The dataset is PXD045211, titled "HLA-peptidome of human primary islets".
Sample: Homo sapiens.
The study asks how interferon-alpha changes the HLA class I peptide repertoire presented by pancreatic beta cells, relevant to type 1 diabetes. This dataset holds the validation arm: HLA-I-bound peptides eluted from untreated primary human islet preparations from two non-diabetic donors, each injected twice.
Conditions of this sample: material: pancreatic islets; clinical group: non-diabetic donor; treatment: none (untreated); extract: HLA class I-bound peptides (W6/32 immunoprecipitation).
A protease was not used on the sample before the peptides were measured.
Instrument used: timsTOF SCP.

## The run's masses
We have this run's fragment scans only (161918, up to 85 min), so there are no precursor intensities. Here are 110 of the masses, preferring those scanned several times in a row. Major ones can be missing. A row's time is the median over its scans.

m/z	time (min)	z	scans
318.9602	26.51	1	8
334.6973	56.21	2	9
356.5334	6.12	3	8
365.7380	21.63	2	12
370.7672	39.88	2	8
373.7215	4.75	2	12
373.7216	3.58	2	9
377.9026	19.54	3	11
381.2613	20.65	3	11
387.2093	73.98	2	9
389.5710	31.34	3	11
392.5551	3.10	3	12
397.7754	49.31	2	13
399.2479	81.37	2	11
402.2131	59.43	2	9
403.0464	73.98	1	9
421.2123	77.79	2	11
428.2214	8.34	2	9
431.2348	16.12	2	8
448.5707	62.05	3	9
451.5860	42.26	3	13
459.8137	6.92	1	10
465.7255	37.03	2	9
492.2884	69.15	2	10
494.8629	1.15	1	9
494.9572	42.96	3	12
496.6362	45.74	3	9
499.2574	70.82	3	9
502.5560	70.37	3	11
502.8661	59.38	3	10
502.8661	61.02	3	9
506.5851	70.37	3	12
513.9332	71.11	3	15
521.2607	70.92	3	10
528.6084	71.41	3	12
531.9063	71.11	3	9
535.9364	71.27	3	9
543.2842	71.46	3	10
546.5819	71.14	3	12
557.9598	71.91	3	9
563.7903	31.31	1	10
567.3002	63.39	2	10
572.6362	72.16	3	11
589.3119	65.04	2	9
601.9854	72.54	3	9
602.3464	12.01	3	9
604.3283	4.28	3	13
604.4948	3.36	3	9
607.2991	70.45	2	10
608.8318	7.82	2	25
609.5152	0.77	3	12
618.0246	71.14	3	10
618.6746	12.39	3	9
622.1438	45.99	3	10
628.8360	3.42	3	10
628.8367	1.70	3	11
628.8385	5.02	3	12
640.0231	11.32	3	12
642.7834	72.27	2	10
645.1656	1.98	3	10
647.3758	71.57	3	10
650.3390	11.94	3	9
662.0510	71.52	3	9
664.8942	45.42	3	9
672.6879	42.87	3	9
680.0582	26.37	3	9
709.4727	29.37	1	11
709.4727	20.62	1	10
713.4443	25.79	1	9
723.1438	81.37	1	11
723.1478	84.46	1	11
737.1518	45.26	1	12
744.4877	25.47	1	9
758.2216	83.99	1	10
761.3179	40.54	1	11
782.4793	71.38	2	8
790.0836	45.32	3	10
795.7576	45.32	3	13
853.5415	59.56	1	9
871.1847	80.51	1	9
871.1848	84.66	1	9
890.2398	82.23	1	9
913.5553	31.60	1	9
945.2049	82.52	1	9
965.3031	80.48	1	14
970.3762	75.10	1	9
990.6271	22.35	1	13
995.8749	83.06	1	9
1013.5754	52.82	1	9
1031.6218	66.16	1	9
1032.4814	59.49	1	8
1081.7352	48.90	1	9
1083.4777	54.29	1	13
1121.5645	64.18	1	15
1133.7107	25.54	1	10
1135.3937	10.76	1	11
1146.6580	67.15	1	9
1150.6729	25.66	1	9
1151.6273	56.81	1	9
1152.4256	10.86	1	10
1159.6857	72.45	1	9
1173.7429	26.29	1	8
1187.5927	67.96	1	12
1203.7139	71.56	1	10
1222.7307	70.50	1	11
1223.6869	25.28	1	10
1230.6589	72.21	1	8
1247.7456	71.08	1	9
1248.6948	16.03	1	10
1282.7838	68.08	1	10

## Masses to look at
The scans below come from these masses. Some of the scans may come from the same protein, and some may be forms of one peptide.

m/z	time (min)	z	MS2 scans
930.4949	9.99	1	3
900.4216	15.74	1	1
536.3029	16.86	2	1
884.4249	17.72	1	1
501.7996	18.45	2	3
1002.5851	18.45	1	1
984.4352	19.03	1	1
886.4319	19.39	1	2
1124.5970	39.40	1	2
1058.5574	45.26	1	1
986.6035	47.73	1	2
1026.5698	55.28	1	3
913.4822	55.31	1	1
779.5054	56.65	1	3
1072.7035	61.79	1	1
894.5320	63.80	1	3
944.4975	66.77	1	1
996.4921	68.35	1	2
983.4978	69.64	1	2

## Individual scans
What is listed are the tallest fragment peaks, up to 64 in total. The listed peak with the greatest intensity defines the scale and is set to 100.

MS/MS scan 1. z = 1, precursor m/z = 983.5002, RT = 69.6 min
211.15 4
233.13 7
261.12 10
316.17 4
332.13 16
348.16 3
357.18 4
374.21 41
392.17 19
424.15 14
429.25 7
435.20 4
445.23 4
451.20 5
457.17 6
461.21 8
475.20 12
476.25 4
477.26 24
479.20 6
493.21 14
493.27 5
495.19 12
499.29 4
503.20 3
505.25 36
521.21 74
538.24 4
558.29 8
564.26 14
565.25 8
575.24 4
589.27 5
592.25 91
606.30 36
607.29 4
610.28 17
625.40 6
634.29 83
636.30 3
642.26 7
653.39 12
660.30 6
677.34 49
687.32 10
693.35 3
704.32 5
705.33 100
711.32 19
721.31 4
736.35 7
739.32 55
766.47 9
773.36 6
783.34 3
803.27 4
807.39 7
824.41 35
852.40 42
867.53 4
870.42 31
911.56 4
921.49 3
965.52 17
Peptide call: LPYMEAFI (confidence 90%); PYMEAFIL (confidence 10%)
Marked peaks under the best match:
| m/z | ion |
|---|---|
| 211.15 | b2 |
| 332.13 | int MEA |
| 348.16 | int EAF |
| 374.21 | b3 |
| 392.17 | int PYM |
| 424.15 | int YME |
| 477.26 | a4 |
| 479.20 | int MEAF |
| 495.19 | int YMEA |
| 505.25 | b4 |
| 521.21 | int PYME |
| 592.25 | int PYMEA |
| 606.30 | a5 |
| 610.28 | y5 |
| 634.29 | b5 |
| 677.34 | a6 |
| 687.32 | b6-H2O |
| 705.33 | b6 |
| 739.32 | int PYMEAF |
| 773.36 | y6 |
| 824.41 | a7 |
| 852.40 | b7 |
| 870.42 | y7 |
| 965.52 | prec-H2O |

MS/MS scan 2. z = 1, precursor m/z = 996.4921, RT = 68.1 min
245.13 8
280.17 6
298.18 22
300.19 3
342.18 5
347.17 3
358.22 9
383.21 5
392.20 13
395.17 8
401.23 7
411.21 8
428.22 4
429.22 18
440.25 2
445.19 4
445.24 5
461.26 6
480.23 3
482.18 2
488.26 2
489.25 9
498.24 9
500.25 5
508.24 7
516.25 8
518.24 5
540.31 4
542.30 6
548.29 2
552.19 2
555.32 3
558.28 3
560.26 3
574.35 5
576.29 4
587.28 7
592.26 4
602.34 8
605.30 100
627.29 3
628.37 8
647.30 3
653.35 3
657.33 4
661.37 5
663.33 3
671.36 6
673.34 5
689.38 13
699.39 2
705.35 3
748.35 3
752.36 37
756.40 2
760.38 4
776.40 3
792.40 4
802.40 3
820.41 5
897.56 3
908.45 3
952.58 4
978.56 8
Peptide call: MLFPISMSA (confidence 99%)
Marked peaks:
| m/z | ion |
|---|---|
| 245.13 | b2 |
| 280.17 | int PIS-H2O |
| 298.18 | int PIS |
| 358.22 | int LFP |
| 392.20 | b3 |
| 395.17 | y4 |
| 429.22 | int PISM |
| 445.24 | int FPIS |
| 461.26 | a4 |
| 489.25 | b4 |
| 508.24 | y5 |
| 516.25 | int PISMS |
| 574.35 | a5 |
| 587.28 | y6-H2O |
| 602.34 | b5 |
| 605.30 | y6 |
| 661.37 | a6 |
| 671.36 | b6-H2O |
| 689.38 | b6 |
| 752.36 | y7 |
| 802.40 | b7-H2O |
| 820.41 | b7 |

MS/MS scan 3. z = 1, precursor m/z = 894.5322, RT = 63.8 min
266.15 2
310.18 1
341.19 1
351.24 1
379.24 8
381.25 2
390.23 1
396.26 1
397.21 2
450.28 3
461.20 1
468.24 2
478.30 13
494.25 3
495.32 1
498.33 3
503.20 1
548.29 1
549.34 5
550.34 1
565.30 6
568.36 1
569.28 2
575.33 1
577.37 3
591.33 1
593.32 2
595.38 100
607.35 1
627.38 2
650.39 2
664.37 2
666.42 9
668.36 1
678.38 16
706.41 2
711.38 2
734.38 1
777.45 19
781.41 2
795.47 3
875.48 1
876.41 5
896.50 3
Peptide call: DLAPPALVV (confidence 99%)
Marked peaks:
| m/z | ion |
|---|---|
| 266.15 | int APP |
| 379.24 | int LAPP |
| 381.25 | int PALV |
| 397.21 | b4 |
| 478.30 | int PPALV |
| 498.33 | y5 |
| 565.30 | b6 |
| 595.38 | y6 |
| 650.39 | a7 |
| 666.42 | y7 |
| 678.38 | b7 |
| 777.45 | b8 |

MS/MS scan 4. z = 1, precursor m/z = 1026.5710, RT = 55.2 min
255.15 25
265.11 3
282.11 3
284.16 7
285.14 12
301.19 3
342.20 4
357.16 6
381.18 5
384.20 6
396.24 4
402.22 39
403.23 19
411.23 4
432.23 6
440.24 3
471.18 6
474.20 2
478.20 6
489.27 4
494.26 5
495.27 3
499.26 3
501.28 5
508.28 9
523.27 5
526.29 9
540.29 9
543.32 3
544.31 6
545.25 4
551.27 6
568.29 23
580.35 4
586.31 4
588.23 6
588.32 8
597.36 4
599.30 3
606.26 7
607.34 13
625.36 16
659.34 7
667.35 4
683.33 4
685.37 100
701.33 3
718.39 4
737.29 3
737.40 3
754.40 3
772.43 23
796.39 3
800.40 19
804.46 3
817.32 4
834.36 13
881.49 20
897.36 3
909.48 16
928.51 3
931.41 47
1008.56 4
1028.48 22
Peptide call: LLDPSVFHV (confidence 99%)
Marked peaks:
| m/z | ion |
|---|---|
| 255.15 | y2 |
| 284.16 | int PSV |
| 285.14 | int FH |
| 342.20 | b3 |
| 384.20 | y3-H2O |
| 402.22 | y3 |
| 501.28 | y4 |
| 508.28 | b5-H2O |
| 526.29 | b5 |
| 568.29 | int PSVFH |
| 588.32 | y5 |
| 597.36 | a6 |
| 607.34 | b6-H2O |
| 625.36 | b6 |
| 667.35 | y6-H2O |
| 685.37 | y6 |
| 754.40 | b7-H2O |
| 772.43 | b7 |
| 800.40 | y7 |
| 881.49 | a8 |
| 909.48 | b8 |
| 1008.56 | prec-H2O |

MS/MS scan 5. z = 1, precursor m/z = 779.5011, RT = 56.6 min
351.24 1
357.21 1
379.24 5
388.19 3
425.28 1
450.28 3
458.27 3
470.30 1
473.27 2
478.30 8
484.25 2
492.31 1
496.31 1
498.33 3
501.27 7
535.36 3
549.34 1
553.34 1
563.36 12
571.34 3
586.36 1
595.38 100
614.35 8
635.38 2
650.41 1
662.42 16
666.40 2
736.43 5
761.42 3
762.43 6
Against scan 3, the neutral mass is about 115.03 Da lighter. Shared peaks include scan 3's y5 and y6. Shifted by that mass: scan 3's b7 to 563.36 (b6 here), b8 to 662.42 (b7 here).
Peptide call: LAPPALVV (confidence 99%)
Marked peaks:
| m/z | ion |
|---|---|
| 351.24 | a4 |
| 379.24 | b4 |
| 450.28 | b5 |
| 478.30 | int PPALV |
| 498.33 | y5 |
| 535.36 | a6 |
| 563.36 | b6 |
| 595.38 | y6 |
| 662.42 | b7 |

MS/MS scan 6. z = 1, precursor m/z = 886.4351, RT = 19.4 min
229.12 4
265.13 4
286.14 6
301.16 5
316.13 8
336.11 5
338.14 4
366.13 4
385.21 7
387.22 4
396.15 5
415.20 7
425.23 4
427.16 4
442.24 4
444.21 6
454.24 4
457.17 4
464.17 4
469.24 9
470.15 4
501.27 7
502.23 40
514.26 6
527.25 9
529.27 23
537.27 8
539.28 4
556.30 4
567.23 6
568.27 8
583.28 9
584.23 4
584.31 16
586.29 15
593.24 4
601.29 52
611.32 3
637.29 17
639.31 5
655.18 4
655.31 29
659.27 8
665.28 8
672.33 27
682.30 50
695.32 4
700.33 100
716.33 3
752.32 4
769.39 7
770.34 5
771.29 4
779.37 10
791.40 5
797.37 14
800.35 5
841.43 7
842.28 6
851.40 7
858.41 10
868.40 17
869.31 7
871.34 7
Peptide call: GEVVGSGNPA (confidence 99%)
Marked peaks:
| m/z | ion |
|---|---|
| 229.12 | int EV |
| 286.14 | b3 |
| 301.16 | y3 |
| 316.13 | int GSGN |
| 385.21 | b4 |
| 442.24 | b5 |
| 501.27 | a6 |
| 502.23 | y6 |
| 529.27 | b6 |
| 568.27 | b7-H2O |
| 583.28 | y7-H2O |
| 586.29 | b7 |
| 601.29 | y7 |
| 672.33 | a8 |
| 682.30 | b8-H2O |
| 700.33 | b8 |
| 769.39 | a9 |
| 779.37 | b9-H2O |
| 797.37 | b9 |
| 868.40 | prec-H2O |

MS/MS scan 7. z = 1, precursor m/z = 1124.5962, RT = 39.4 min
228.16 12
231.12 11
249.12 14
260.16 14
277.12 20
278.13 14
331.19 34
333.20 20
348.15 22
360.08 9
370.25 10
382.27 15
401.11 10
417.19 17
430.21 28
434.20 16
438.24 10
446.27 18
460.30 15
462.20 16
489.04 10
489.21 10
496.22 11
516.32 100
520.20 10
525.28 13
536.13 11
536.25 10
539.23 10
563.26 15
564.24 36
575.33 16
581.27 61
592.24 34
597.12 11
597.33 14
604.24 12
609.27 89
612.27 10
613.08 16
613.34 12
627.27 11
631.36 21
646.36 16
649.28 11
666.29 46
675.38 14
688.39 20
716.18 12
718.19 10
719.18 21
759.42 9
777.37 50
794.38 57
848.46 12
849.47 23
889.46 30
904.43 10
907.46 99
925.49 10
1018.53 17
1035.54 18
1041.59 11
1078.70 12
Peptide call: FEANFGKIQA (confidence 99%)
Marked peaks:
| m/z | ion |
|---|---|
| 249.12 | a2 |
| 277.12 | b2 |
| 331.19 | y3 |
| 333.20 | int FGK |
| 348.15 | b3 |
| 370.25 | int KIQ |
| 434.20 | a4 |
| 462.20 | b4 |
| 516.32 | y5 |
| 581.27 | a5 |
| 592.24 | b5-NH3 |
| 609.27 | b5 |
| 646.36 | y6-NH3 |
| 649.28 | b6-NH3 |
| 666.29 | b6 |
| 777.37 | b7-NH3 |
| 794.38 | b7 |
| 848.46 | y8 |
| 889.46 | b8-H2O |
| 907.46 | b8 |
| 1035.54 | b9 |

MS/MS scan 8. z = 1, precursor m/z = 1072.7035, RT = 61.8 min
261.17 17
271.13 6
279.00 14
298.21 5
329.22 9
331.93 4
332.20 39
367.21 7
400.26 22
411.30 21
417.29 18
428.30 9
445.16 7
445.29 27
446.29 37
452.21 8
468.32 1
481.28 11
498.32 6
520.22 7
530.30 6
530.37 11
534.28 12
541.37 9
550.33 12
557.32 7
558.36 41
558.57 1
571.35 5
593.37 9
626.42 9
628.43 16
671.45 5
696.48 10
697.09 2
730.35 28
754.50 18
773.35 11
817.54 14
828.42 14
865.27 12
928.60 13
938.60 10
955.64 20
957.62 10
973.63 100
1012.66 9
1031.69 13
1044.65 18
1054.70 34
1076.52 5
Peptide call: FLAILLQRV (confidence 99%)
Marked peaks:
| m/z | ion |
|---|---|
| 261.17 | b2 |
| 332.20 | b3 |
| 411.30 | int LAIL |
| 417.29 | a4 |
| 445.29 | b4 |
| 468.32 | int ILLQ |
| 498.32 | y4-NH3 |
| 530.37 | a5 |
| 558.36 | b5 |
| 628.43 | y5 |
| 671.45 | b6 |
| 938.60 | b8-NH3 |
| 955.64 | b8 |
| 1054.70 | prec-H2O |

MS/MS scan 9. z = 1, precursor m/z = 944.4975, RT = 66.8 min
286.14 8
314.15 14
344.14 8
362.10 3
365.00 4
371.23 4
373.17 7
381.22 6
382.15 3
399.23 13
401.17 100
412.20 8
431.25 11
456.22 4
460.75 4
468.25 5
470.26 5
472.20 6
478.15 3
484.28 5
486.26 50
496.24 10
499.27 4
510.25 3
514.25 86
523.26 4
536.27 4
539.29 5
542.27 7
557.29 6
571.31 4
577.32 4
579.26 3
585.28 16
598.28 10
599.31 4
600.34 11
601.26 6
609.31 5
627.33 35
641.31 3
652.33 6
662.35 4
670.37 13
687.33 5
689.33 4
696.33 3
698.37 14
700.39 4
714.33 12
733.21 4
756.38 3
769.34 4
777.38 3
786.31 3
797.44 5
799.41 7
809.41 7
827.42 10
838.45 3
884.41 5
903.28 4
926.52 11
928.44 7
Peptide call: DLDGIIAEV (confidence 99%)
Marked peaks:
| m/z | ion |
|---|---|
| 286.14 | int LDG |
| 344.14 | b3 |
| 373.17 | a4 |
| 399.23 | int LDGI |
| 401.17 | b4 |
| 431.25 | y4 |
| 486.26 | a5 |
| 496.24 | b5-H2O |
| 514.25 | b5 |
| 609.31 | b6-H2O |
| 627.33 | b6 |
| 670.37 | a7 |
| 698.37 | b7 |
| 809.41 | b8-H2O |
| 827.42 | b8 |

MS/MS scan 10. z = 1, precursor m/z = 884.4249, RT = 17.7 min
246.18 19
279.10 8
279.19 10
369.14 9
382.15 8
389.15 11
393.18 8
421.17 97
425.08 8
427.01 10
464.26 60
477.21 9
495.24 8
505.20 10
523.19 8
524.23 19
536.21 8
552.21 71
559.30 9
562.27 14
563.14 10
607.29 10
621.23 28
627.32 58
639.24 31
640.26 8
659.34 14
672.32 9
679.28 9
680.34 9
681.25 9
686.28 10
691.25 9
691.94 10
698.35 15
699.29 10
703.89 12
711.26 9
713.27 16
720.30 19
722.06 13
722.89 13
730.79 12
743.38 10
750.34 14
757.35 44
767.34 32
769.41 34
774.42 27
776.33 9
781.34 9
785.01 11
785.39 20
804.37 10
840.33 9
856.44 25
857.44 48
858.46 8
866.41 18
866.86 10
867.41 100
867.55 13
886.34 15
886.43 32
Peptide call: DAAYMSKV (confidence 99%)
Marked peaks:
| m/z | ion |
|---|---|
| 246.18 | y2 |
| 382.15 | int YMS |
| 393.18 | a4 |
| 421.17 | b4 |
| 464.26 | y4 |
| 552.21 | b5 |
| 621.23 | b6-H2O |
| 627.32 | y5 |
| 639.24 | b6 |
| 680.34 | y6-H2O |
| 698.35 | y6 |
| 750.34 | b7-NH3 |
| 767.34 | b7 |
| 769.41 | y7 |
| 866.41 | prec-H2O |
| 867.41 | prec-NH3 |

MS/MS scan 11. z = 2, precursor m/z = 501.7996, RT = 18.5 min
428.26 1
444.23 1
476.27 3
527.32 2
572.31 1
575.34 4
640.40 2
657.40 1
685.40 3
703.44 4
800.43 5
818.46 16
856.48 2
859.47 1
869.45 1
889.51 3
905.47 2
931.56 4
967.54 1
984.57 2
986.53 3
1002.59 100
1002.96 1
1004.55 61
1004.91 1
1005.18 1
Peptide call: AIDKVLSEK (confidence 99%)
Marked peaks:
| m/z | ion |
|---|---|
| 476.27 | y4 |
| 527.32 | b5 |
| 575.34 | y5 |
| 640.40 | b6 |
| 703.44 | y6 |
| 818.46 | y7 |
| 856.48 | b8 |
| 931.56 | y8 |
| 1002.59 | prec |

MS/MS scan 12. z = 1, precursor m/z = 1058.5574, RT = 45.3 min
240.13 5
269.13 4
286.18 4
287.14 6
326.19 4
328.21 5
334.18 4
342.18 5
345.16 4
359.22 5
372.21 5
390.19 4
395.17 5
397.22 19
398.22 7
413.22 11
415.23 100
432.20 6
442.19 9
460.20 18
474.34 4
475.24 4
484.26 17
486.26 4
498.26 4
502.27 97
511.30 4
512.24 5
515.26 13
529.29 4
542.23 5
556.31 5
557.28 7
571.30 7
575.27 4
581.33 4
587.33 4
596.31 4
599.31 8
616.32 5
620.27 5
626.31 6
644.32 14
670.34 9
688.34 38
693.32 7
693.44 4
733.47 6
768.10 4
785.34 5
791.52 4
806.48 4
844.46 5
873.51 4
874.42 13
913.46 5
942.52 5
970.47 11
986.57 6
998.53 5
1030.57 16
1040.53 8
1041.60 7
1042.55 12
Peptide call: ALWWSPNGK (confidence 99%)
Marked peaks:
| m/z | ion |
|---|---|
| 269.13 | int PNG |
| 397.22 | y4-H2O |
| 398.22 | y4-H2O iso1 |
| 415.23 | y4 |
| 442.19 | int WWS-H2O |
| 460.20 | int WWS |
| 484.26 | y5-H2O |
| 502.27 | y5 |
| 529.29 | a4 |
| 557.28 | b4 |
| 616.32 | a5 |
| 626.31 | b5-H2O |
| 644.32 | b5 |
| 670.34 | y6-H2O |
| 688.34 | y6 |
| 874.42 | y7 |
| 970.47 | y8-NH3 |
| 1040.53 | prec-H2O |

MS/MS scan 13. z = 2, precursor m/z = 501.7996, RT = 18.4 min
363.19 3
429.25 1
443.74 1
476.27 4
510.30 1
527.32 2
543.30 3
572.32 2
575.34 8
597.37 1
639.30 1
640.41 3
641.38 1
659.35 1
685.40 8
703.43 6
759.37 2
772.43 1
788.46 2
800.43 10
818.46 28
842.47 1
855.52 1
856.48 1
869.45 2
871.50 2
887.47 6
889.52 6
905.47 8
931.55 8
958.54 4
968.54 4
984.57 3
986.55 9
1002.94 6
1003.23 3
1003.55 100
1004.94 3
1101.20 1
The same precursor as scan 11 and at about the same time. Shared peaks include that scan's b5, b6, b8, y4, y5, y6, y7 and y8.
Peptide call: AIDKVLSEK (confidence 99%)
Marked peaks:
| m/z | ion |
|---|---|
| 363.19 | y3 |
| 476.27 | y4 |
| 510.30 | b5-NH3 |
| 527.32 | b5 |
| 575.34 | y5 |
| 640.41 | b6 |
| 703.43 | y6 |
| 818.46 | y7 |
| 856.48 | b8 |
| 931.55 | y8 |

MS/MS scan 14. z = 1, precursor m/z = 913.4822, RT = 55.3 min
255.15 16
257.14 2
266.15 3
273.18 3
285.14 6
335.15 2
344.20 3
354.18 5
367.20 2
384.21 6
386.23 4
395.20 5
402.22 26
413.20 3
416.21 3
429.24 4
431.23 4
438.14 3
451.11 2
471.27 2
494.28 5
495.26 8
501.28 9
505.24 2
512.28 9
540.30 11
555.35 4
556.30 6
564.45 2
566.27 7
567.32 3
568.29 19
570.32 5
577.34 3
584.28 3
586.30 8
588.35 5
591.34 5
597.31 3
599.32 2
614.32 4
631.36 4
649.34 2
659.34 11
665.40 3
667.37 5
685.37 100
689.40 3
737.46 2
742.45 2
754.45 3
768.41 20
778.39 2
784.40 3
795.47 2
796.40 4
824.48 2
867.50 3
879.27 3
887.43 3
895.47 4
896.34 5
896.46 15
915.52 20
Compared with scan 4, the neutral mass is about 113.09 Da lighter. The peaks in common include scan 4's y2, y3, y4 and y6. Shifted by that mass: scan 4's b5 to 413.20 (b4 here), b6 to 512.28 (b5 here), b7 to 659.34 (b6 here), b8 to 796.40 (b7 here).
Peptide call: LDPSVFHV (confidence 99%)
Marked peaks:
| m/z | ion |
|---|---|
| 255.15 | y2 |
| 384.21 | y3-H2O |
| 395.20 | b4-H2O |
| 402.22 | y3 |
| 413.20 | b4 |
| 431.23 | int PSVF |
| 501.28 | y4 |
| 512.28 | b5 |
| 568.29 | int PSVFH |
| 659.34 | b6 |
| 685.37 | y6 |
| 768.41 | a7 |
| 778.39 | b7-H2O |
| 796.40 | b7 |
| 895.47 | prec-H2O |
| 896.46 | prec-NH3 |

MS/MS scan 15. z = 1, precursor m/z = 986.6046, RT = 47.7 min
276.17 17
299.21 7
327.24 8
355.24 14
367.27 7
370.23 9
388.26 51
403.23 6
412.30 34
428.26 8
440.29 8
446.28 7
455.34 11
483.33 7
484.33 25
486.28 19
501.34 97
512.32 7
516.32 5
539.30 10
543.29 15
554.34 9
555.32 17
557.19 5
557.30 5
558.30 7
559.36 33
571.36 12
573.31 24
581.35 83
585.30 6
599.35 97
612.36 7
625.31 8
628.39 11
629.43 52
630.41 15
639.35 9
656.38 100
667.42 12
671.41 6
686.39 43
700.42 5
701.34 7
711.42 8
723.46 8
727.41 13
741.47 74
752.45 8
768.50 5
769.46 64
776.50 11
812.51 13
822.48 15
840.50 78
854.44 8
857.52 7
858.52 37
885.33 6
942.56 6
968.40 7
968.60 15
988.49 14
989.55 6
Peptide call: [-17.0265]-QVFKLGLAK (confidence 99%)
Marked peaks:
| m/z | ion |
|---|---|
| 276.17 | int FK |
| 355.24 | int LGLA |
| 388.26 | y4 |
| 412.30 | int KLGL |
| 446.28 | int FKLG |
| 484.33 | y5-NH3 |
| 486.28 | b4 |
| 501.34 | y5 |
| 571.36 | a5 |
| 581.35 | b5-H2O |
| 599.35 | b5 |
| 628.39 | a6 |
| 629.43 | y6 |
| 639.35 | b6-NH3 |
| 656.38 | b6 |
| 741.47 | a7 |
| 752.45 | b7-NH3 |
| 769.46 | b7 |
| 776.50 | y7 |
| 812.51 | a8 |
| 822.48 | b8-H2O |
| 840.50 | b8 |
| 968.60 | prec-H2O |

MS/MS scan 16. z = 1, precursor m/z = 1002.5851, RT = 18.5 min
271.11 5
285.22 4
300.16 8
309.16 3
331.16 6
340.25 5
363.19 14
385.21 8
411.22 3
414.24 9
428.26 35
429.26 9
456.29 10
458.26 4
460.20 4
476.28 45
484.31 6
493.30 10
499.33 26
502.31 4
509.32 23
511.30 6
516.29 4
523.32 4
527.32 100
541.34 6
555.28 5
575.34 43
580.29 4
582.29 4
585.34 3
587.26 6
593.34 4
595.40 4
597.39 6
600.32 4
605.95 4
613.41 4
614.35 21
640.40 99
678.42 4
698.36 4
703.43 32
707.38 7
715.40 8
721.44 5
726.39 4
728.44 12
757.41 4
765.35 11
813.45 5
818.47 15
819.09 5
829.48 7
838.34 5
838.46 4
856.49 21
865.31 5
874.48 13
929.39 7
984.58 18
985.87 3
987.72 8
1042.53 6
Same neutral mass as scan 11, at another charge and at about the same time. Shared peaks include that scan's b5, b6, b8, y4, y5, y6 and y7.
Peptide call: AIDKVLSEK (confidence 99%)
Marked peaks:
| m/z | ion |
|---|---|
| 300.16 | b3 |
| 363.19 | y3 |
| 411.22 | b4-NH3 |
| 428.26 | b4 |
| 429.26 | b4 iso1 |
| 456.29 | int IDKV |
| 458.26 | y4-H2O |
| 476.28 | y4 |
| 499.33 | a5 |
| 509.32 | b5-H2O |
| 527.32 | b5 |
| 575.34 | y5 |
| 640.40 | b6 |
| 703.43 | y6 |
| 818.47 | y7 |
| 838.46 | b8-H2O |
| 856.49 | b8 |
| 984.58 | prec-H2O |

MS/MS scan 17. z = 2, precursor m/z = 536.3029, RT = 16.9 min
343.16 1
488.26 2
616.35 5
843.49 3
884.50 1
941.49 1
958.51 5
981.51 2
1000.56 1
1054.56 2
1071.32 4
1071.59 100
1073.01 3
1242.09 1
Peptide call: IDNIKNQRA (confidence 90%)
Marked peaks:
| m/z | ion |
|---|---|
| 343.16 | b3 |
| 488.26 | y4 |
| 616.35 | y5 |
| 843.49 | y7 |
| 941.49 | y8-NH3 |
| 958.51 | y8 |
| 1071.59 | prec |

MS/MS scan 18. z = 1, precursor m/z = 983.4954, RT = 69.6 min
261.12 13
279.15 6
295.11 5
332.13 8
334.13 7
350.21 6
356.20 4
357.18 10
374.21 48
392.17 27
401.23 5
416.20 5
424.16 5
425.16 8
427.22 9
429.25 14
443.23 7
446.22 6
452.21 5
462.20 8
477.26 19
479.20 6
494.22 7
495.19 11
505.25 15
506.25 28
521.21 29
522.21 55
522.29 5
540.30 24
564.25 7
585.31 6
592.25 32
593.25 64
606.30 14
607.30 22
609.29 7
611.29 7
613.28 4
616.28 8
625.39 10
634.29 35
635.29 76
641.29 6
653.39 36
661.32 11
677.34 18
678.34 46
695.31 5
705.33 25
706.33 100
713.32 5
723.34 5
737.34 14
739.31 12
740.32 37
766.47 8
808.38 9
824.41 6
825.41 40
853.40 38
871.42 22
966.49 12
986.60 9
The same precursor as scan 1 and at about the same time. Recurring here: that scan's b3, b4, b5 and b6.
Peptide call: LPYMEAFI (confidence 90%)
Marked peaks:
| m/z | ion |
|---|---|
| 350.21 | y3 |
| 374.21 | b3 |
| 477.26 | a4 |
| 505.25 | b4 |
| 606.30 | a5 |
| 616.28 | b5-H2O |
| 634.29 | b5 |
| 677.34 | a6 |
| 705.33 | b6 |

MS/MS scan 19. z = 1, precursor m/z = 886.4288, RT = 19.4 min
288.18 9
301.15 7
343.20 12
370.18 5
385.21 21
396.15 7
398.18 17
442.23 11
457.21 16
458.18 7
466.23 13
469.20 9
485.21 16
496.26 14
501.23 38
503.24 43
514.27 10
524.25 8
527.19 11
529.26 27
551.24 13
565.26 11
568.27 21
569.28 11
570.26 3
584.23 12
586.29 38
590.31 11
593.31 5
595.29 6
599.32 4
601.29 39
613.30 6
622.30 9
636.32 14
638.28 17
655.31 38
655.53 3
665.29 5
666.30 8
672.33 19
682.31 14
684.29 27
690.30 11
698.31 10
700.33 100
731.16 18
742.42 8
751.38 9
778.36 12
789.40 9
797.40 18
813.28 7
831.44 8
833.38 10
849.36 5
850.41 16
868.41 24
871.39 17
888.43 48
The same precursor as scan 6 and at about the same time. Shared peaks include scan 6's b4, b6, b7, b8, y3 and y7.
Peptide call: GEVVGSGNPA (confidence 99%)
Marked peaks:
| m/z | ion |
|---|---|
| 301.15 | y3 |
| 343.20 | int VVGS |
| 385.21 | b4 |
| 442.23 | b5 |
| 485.21 | y6-NH3 |
| 529.26 | b6 |
| 568.27 | b7-H2O |
| 569.28 | b7-H2O iso1 |
| 586.29 | b7 |
| 601.29 | y7 |
| 672.33 | a8 |
| 682.31 | b8-H2O |
| 700.33 | b8 |
| 797.40 | b9 |
| 868.41 | prec-H2O |

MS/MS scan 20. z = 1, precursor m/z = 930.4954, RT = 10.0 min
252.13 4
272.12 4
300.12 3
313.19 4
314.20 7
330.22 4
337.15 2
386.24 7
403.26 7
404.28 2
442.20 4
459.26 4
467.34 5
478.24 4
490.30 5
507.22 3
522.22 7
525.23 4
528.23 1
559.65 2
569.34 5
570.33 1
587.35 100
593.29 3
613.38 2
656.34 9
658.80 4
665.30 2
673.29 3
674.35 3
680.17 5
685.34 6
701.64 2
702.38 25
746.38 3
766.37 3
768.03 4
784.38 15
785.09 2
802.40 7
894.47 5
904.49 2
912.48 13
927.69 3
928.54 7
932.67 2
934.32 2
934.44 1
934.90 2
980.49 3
Peptide call: LDDPSKQK (confidence 99%)
Marked peaks:
| m/z | ion |
|---|---|
| 300.12 | int DPS |
| 403.26 | y3 |
| 490.30 | y4 |
| 528.23 | b5 |
| 569.34 | y5-H2O |
| 570.33 | y5-NH3 |
| 587.35 | y5 |
| 656.34 | b6 |
| 685.34 | y6-NH3 |
| 702.38 | y6 |
| 766.37 | b7-H2O |
| 784.38 | b7 |
| 912.48 | prec-H2O |

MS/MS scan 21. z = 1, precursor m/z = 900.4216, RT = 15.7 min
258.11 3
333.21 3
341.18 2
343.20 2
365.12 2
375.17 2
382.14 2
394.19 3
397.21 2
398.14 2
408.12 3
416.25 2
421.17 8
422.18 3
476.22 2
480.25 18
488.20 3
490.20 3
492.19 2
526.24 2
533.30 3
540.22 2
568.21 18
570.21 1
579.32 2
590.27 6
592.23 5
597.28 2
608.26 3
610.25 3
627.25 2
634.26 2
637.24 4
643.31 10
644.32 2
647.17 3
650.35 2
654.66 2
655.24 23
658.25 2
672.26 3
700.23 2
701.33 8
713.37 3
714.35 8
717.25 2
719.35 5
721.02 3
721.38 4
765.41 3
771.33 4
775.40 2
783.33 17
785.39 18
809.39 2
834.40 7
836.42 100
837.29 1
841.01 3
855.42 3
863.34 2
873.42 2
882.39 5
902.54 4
Relative to scan 10, this peptide measures about 16.00 Da heavier. Recurring here: scan 10's b4. Moved by the same mass: scan 10's b5 to 568.21, b6 to 655.24, b7 to 783.33, y4 to 480.25, y5 to 643.31.
Peptide call: DAAYM[+15.9949]SKV (confidence 99%)
Marked peaks:
| m/z | ion |
|---|---|
| 258.11 | b3 |
| 333.21 | y3 |
| 382.14 | int AYM[+15.9949] |
| 398.14 | int YM[+15.9949]S |
| 416.25 | y4-CH4SO |
| 421.17 | b4 |
| 422.18 | b4 iso1 |
| 480.25 | y4 |
| 540.22 | a5 |
| 568.21 | b5 |
| 579.32 | y5-CH4SO |
| 627.25 | a6 |
| 637.24 | b6-H2O |
| 643.31 | y5 |
| 650.35 | y6-CH4SO |
| 655.24 | b6 |
| 714.35 | y6 |
| 721.38 | y7-CH4SO |
| 783.33 | b7 |
| 785.39 | y7 |
| 836.42 | prec-CH4SO |
| 882.39 | prec-H2O |

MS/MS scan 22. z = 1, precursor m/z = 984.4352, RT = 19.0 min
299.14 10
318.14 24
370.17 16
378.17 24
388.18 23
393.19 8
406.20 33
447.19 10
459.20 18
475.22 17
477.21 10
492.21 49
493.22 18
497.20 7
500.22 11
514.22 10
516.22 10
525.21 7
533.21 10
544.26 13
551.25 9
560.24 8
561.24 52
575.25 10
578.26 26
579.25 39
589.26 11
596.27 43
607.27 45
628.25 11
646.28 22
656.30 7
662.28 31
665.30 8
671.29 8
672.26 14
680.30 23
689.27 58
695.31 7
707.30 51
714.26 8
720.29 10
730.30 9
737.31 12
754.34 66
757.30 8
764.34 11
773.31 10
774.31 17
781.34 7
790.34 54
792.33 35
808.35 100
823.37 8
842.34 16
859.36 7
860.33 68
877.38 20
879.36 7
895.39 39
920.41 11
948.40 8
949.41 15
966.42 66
Peptide call: TEFNSQTSA (confidence 99%)
Marked peaks:
| m/z | ion |
|---|---|
| 378.17 | b3 |
| 388.18 | y4-H2O |
| 406.20 | y4 |
| 475.22 | y5-H2O |
| 477.21 | int FNSQ |
| 492.21 | b4 |
| 493.22 | y5 |
| 551.25 | a5 |
| 561.24 | b5-H2O |
| 579.25 | b5 |
| 589.26 | y6-H2O |
| 607.27 | y6 |
| 707.30 | b6 |
| 737.31 | y7-NH3 |
| 754.34 | y7 |
| 790.34 | b7-H2O |
| 808.35 | b7 |
| 877.38 | b8-H2O |
| 895.39 | b8 |
| 966.42 | prec-H2O |

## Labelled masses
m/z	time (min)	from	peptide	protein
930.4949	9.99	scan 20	LDDPSKQK	SMARCD2 (or a close relative)
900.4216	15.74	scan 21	DAAYM[+15.9949]SKV	KRT7 (or a close relative)
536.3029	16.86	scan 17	IDNIKNQRA	KRT7 (or a close relative)
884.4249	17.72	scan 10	DAAYMSKV	KRT7 (or a close relative)
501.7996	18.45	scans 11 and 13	AIDKVLSEK	CYP1A1
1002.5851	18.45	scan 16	AIDKVLSEK	CYP1A1
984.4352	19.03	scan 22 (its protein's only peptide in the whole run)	TEFNSQTSA	PDIA2 (rests on one peptide)
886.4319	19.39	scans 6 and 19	GEVVGSGNPA	CYP1A1
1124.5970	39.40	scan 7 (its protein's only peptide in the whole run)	FEANFGKIQA	MTERF2 (rests on one peptide)
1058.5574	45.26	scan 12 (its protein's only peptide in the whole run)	ALWWSPNGK	FAP (rests on one peptide)
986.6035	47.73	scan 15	[-17.0265]-QVFKLGLAK	RPS9
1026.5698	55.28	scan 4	LLDPSVFHV	NOC4L
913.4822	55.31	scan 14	LDPSVFHV	NOC4L
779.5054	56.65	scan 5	LAPPALVV	GNL1
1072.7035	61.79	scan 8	FLAILLQRV	CYP1A1
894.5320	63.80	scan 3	DLAPPALVV	GNL1
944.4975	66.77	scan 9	DLDGIIAEV	KRT7 (or a close relative)
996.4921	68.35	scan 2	MLFPISMSA	CYP1A1
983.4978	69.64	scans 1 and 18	LPYMEAFI	CYP1A1

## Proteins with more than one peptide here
- Scans 1, 2, 6, 8, 11, 13, 16, 18 and 19: 5 peptides of Cytochrome P450 1A1 (CYP1A1, P04798). These scans cover residues 1-9, 225-234, 365-372, 438-446 and 470-478 of its 512 residues.
- Scans 3 and 5: 2 peptides of Guanine nucleotide-binding protein-like 1 (GNL1, P36915). These scans cover residues 228-236 of its 607 residues.
- Scans 4 and 14: 2 peptides of Nucleolar complex protein 4 homolog (NOC4L, Q9BVI4). These scans cover residues 333-341 of its 516 residues.
- Scans 9, 10, 17 and 21: 3 peptides of Keratin, type II cytoskeletal 7 (KRT7, P08729). These scans cover residues 202-209, 256-264 and 322-330 of its 469 residues.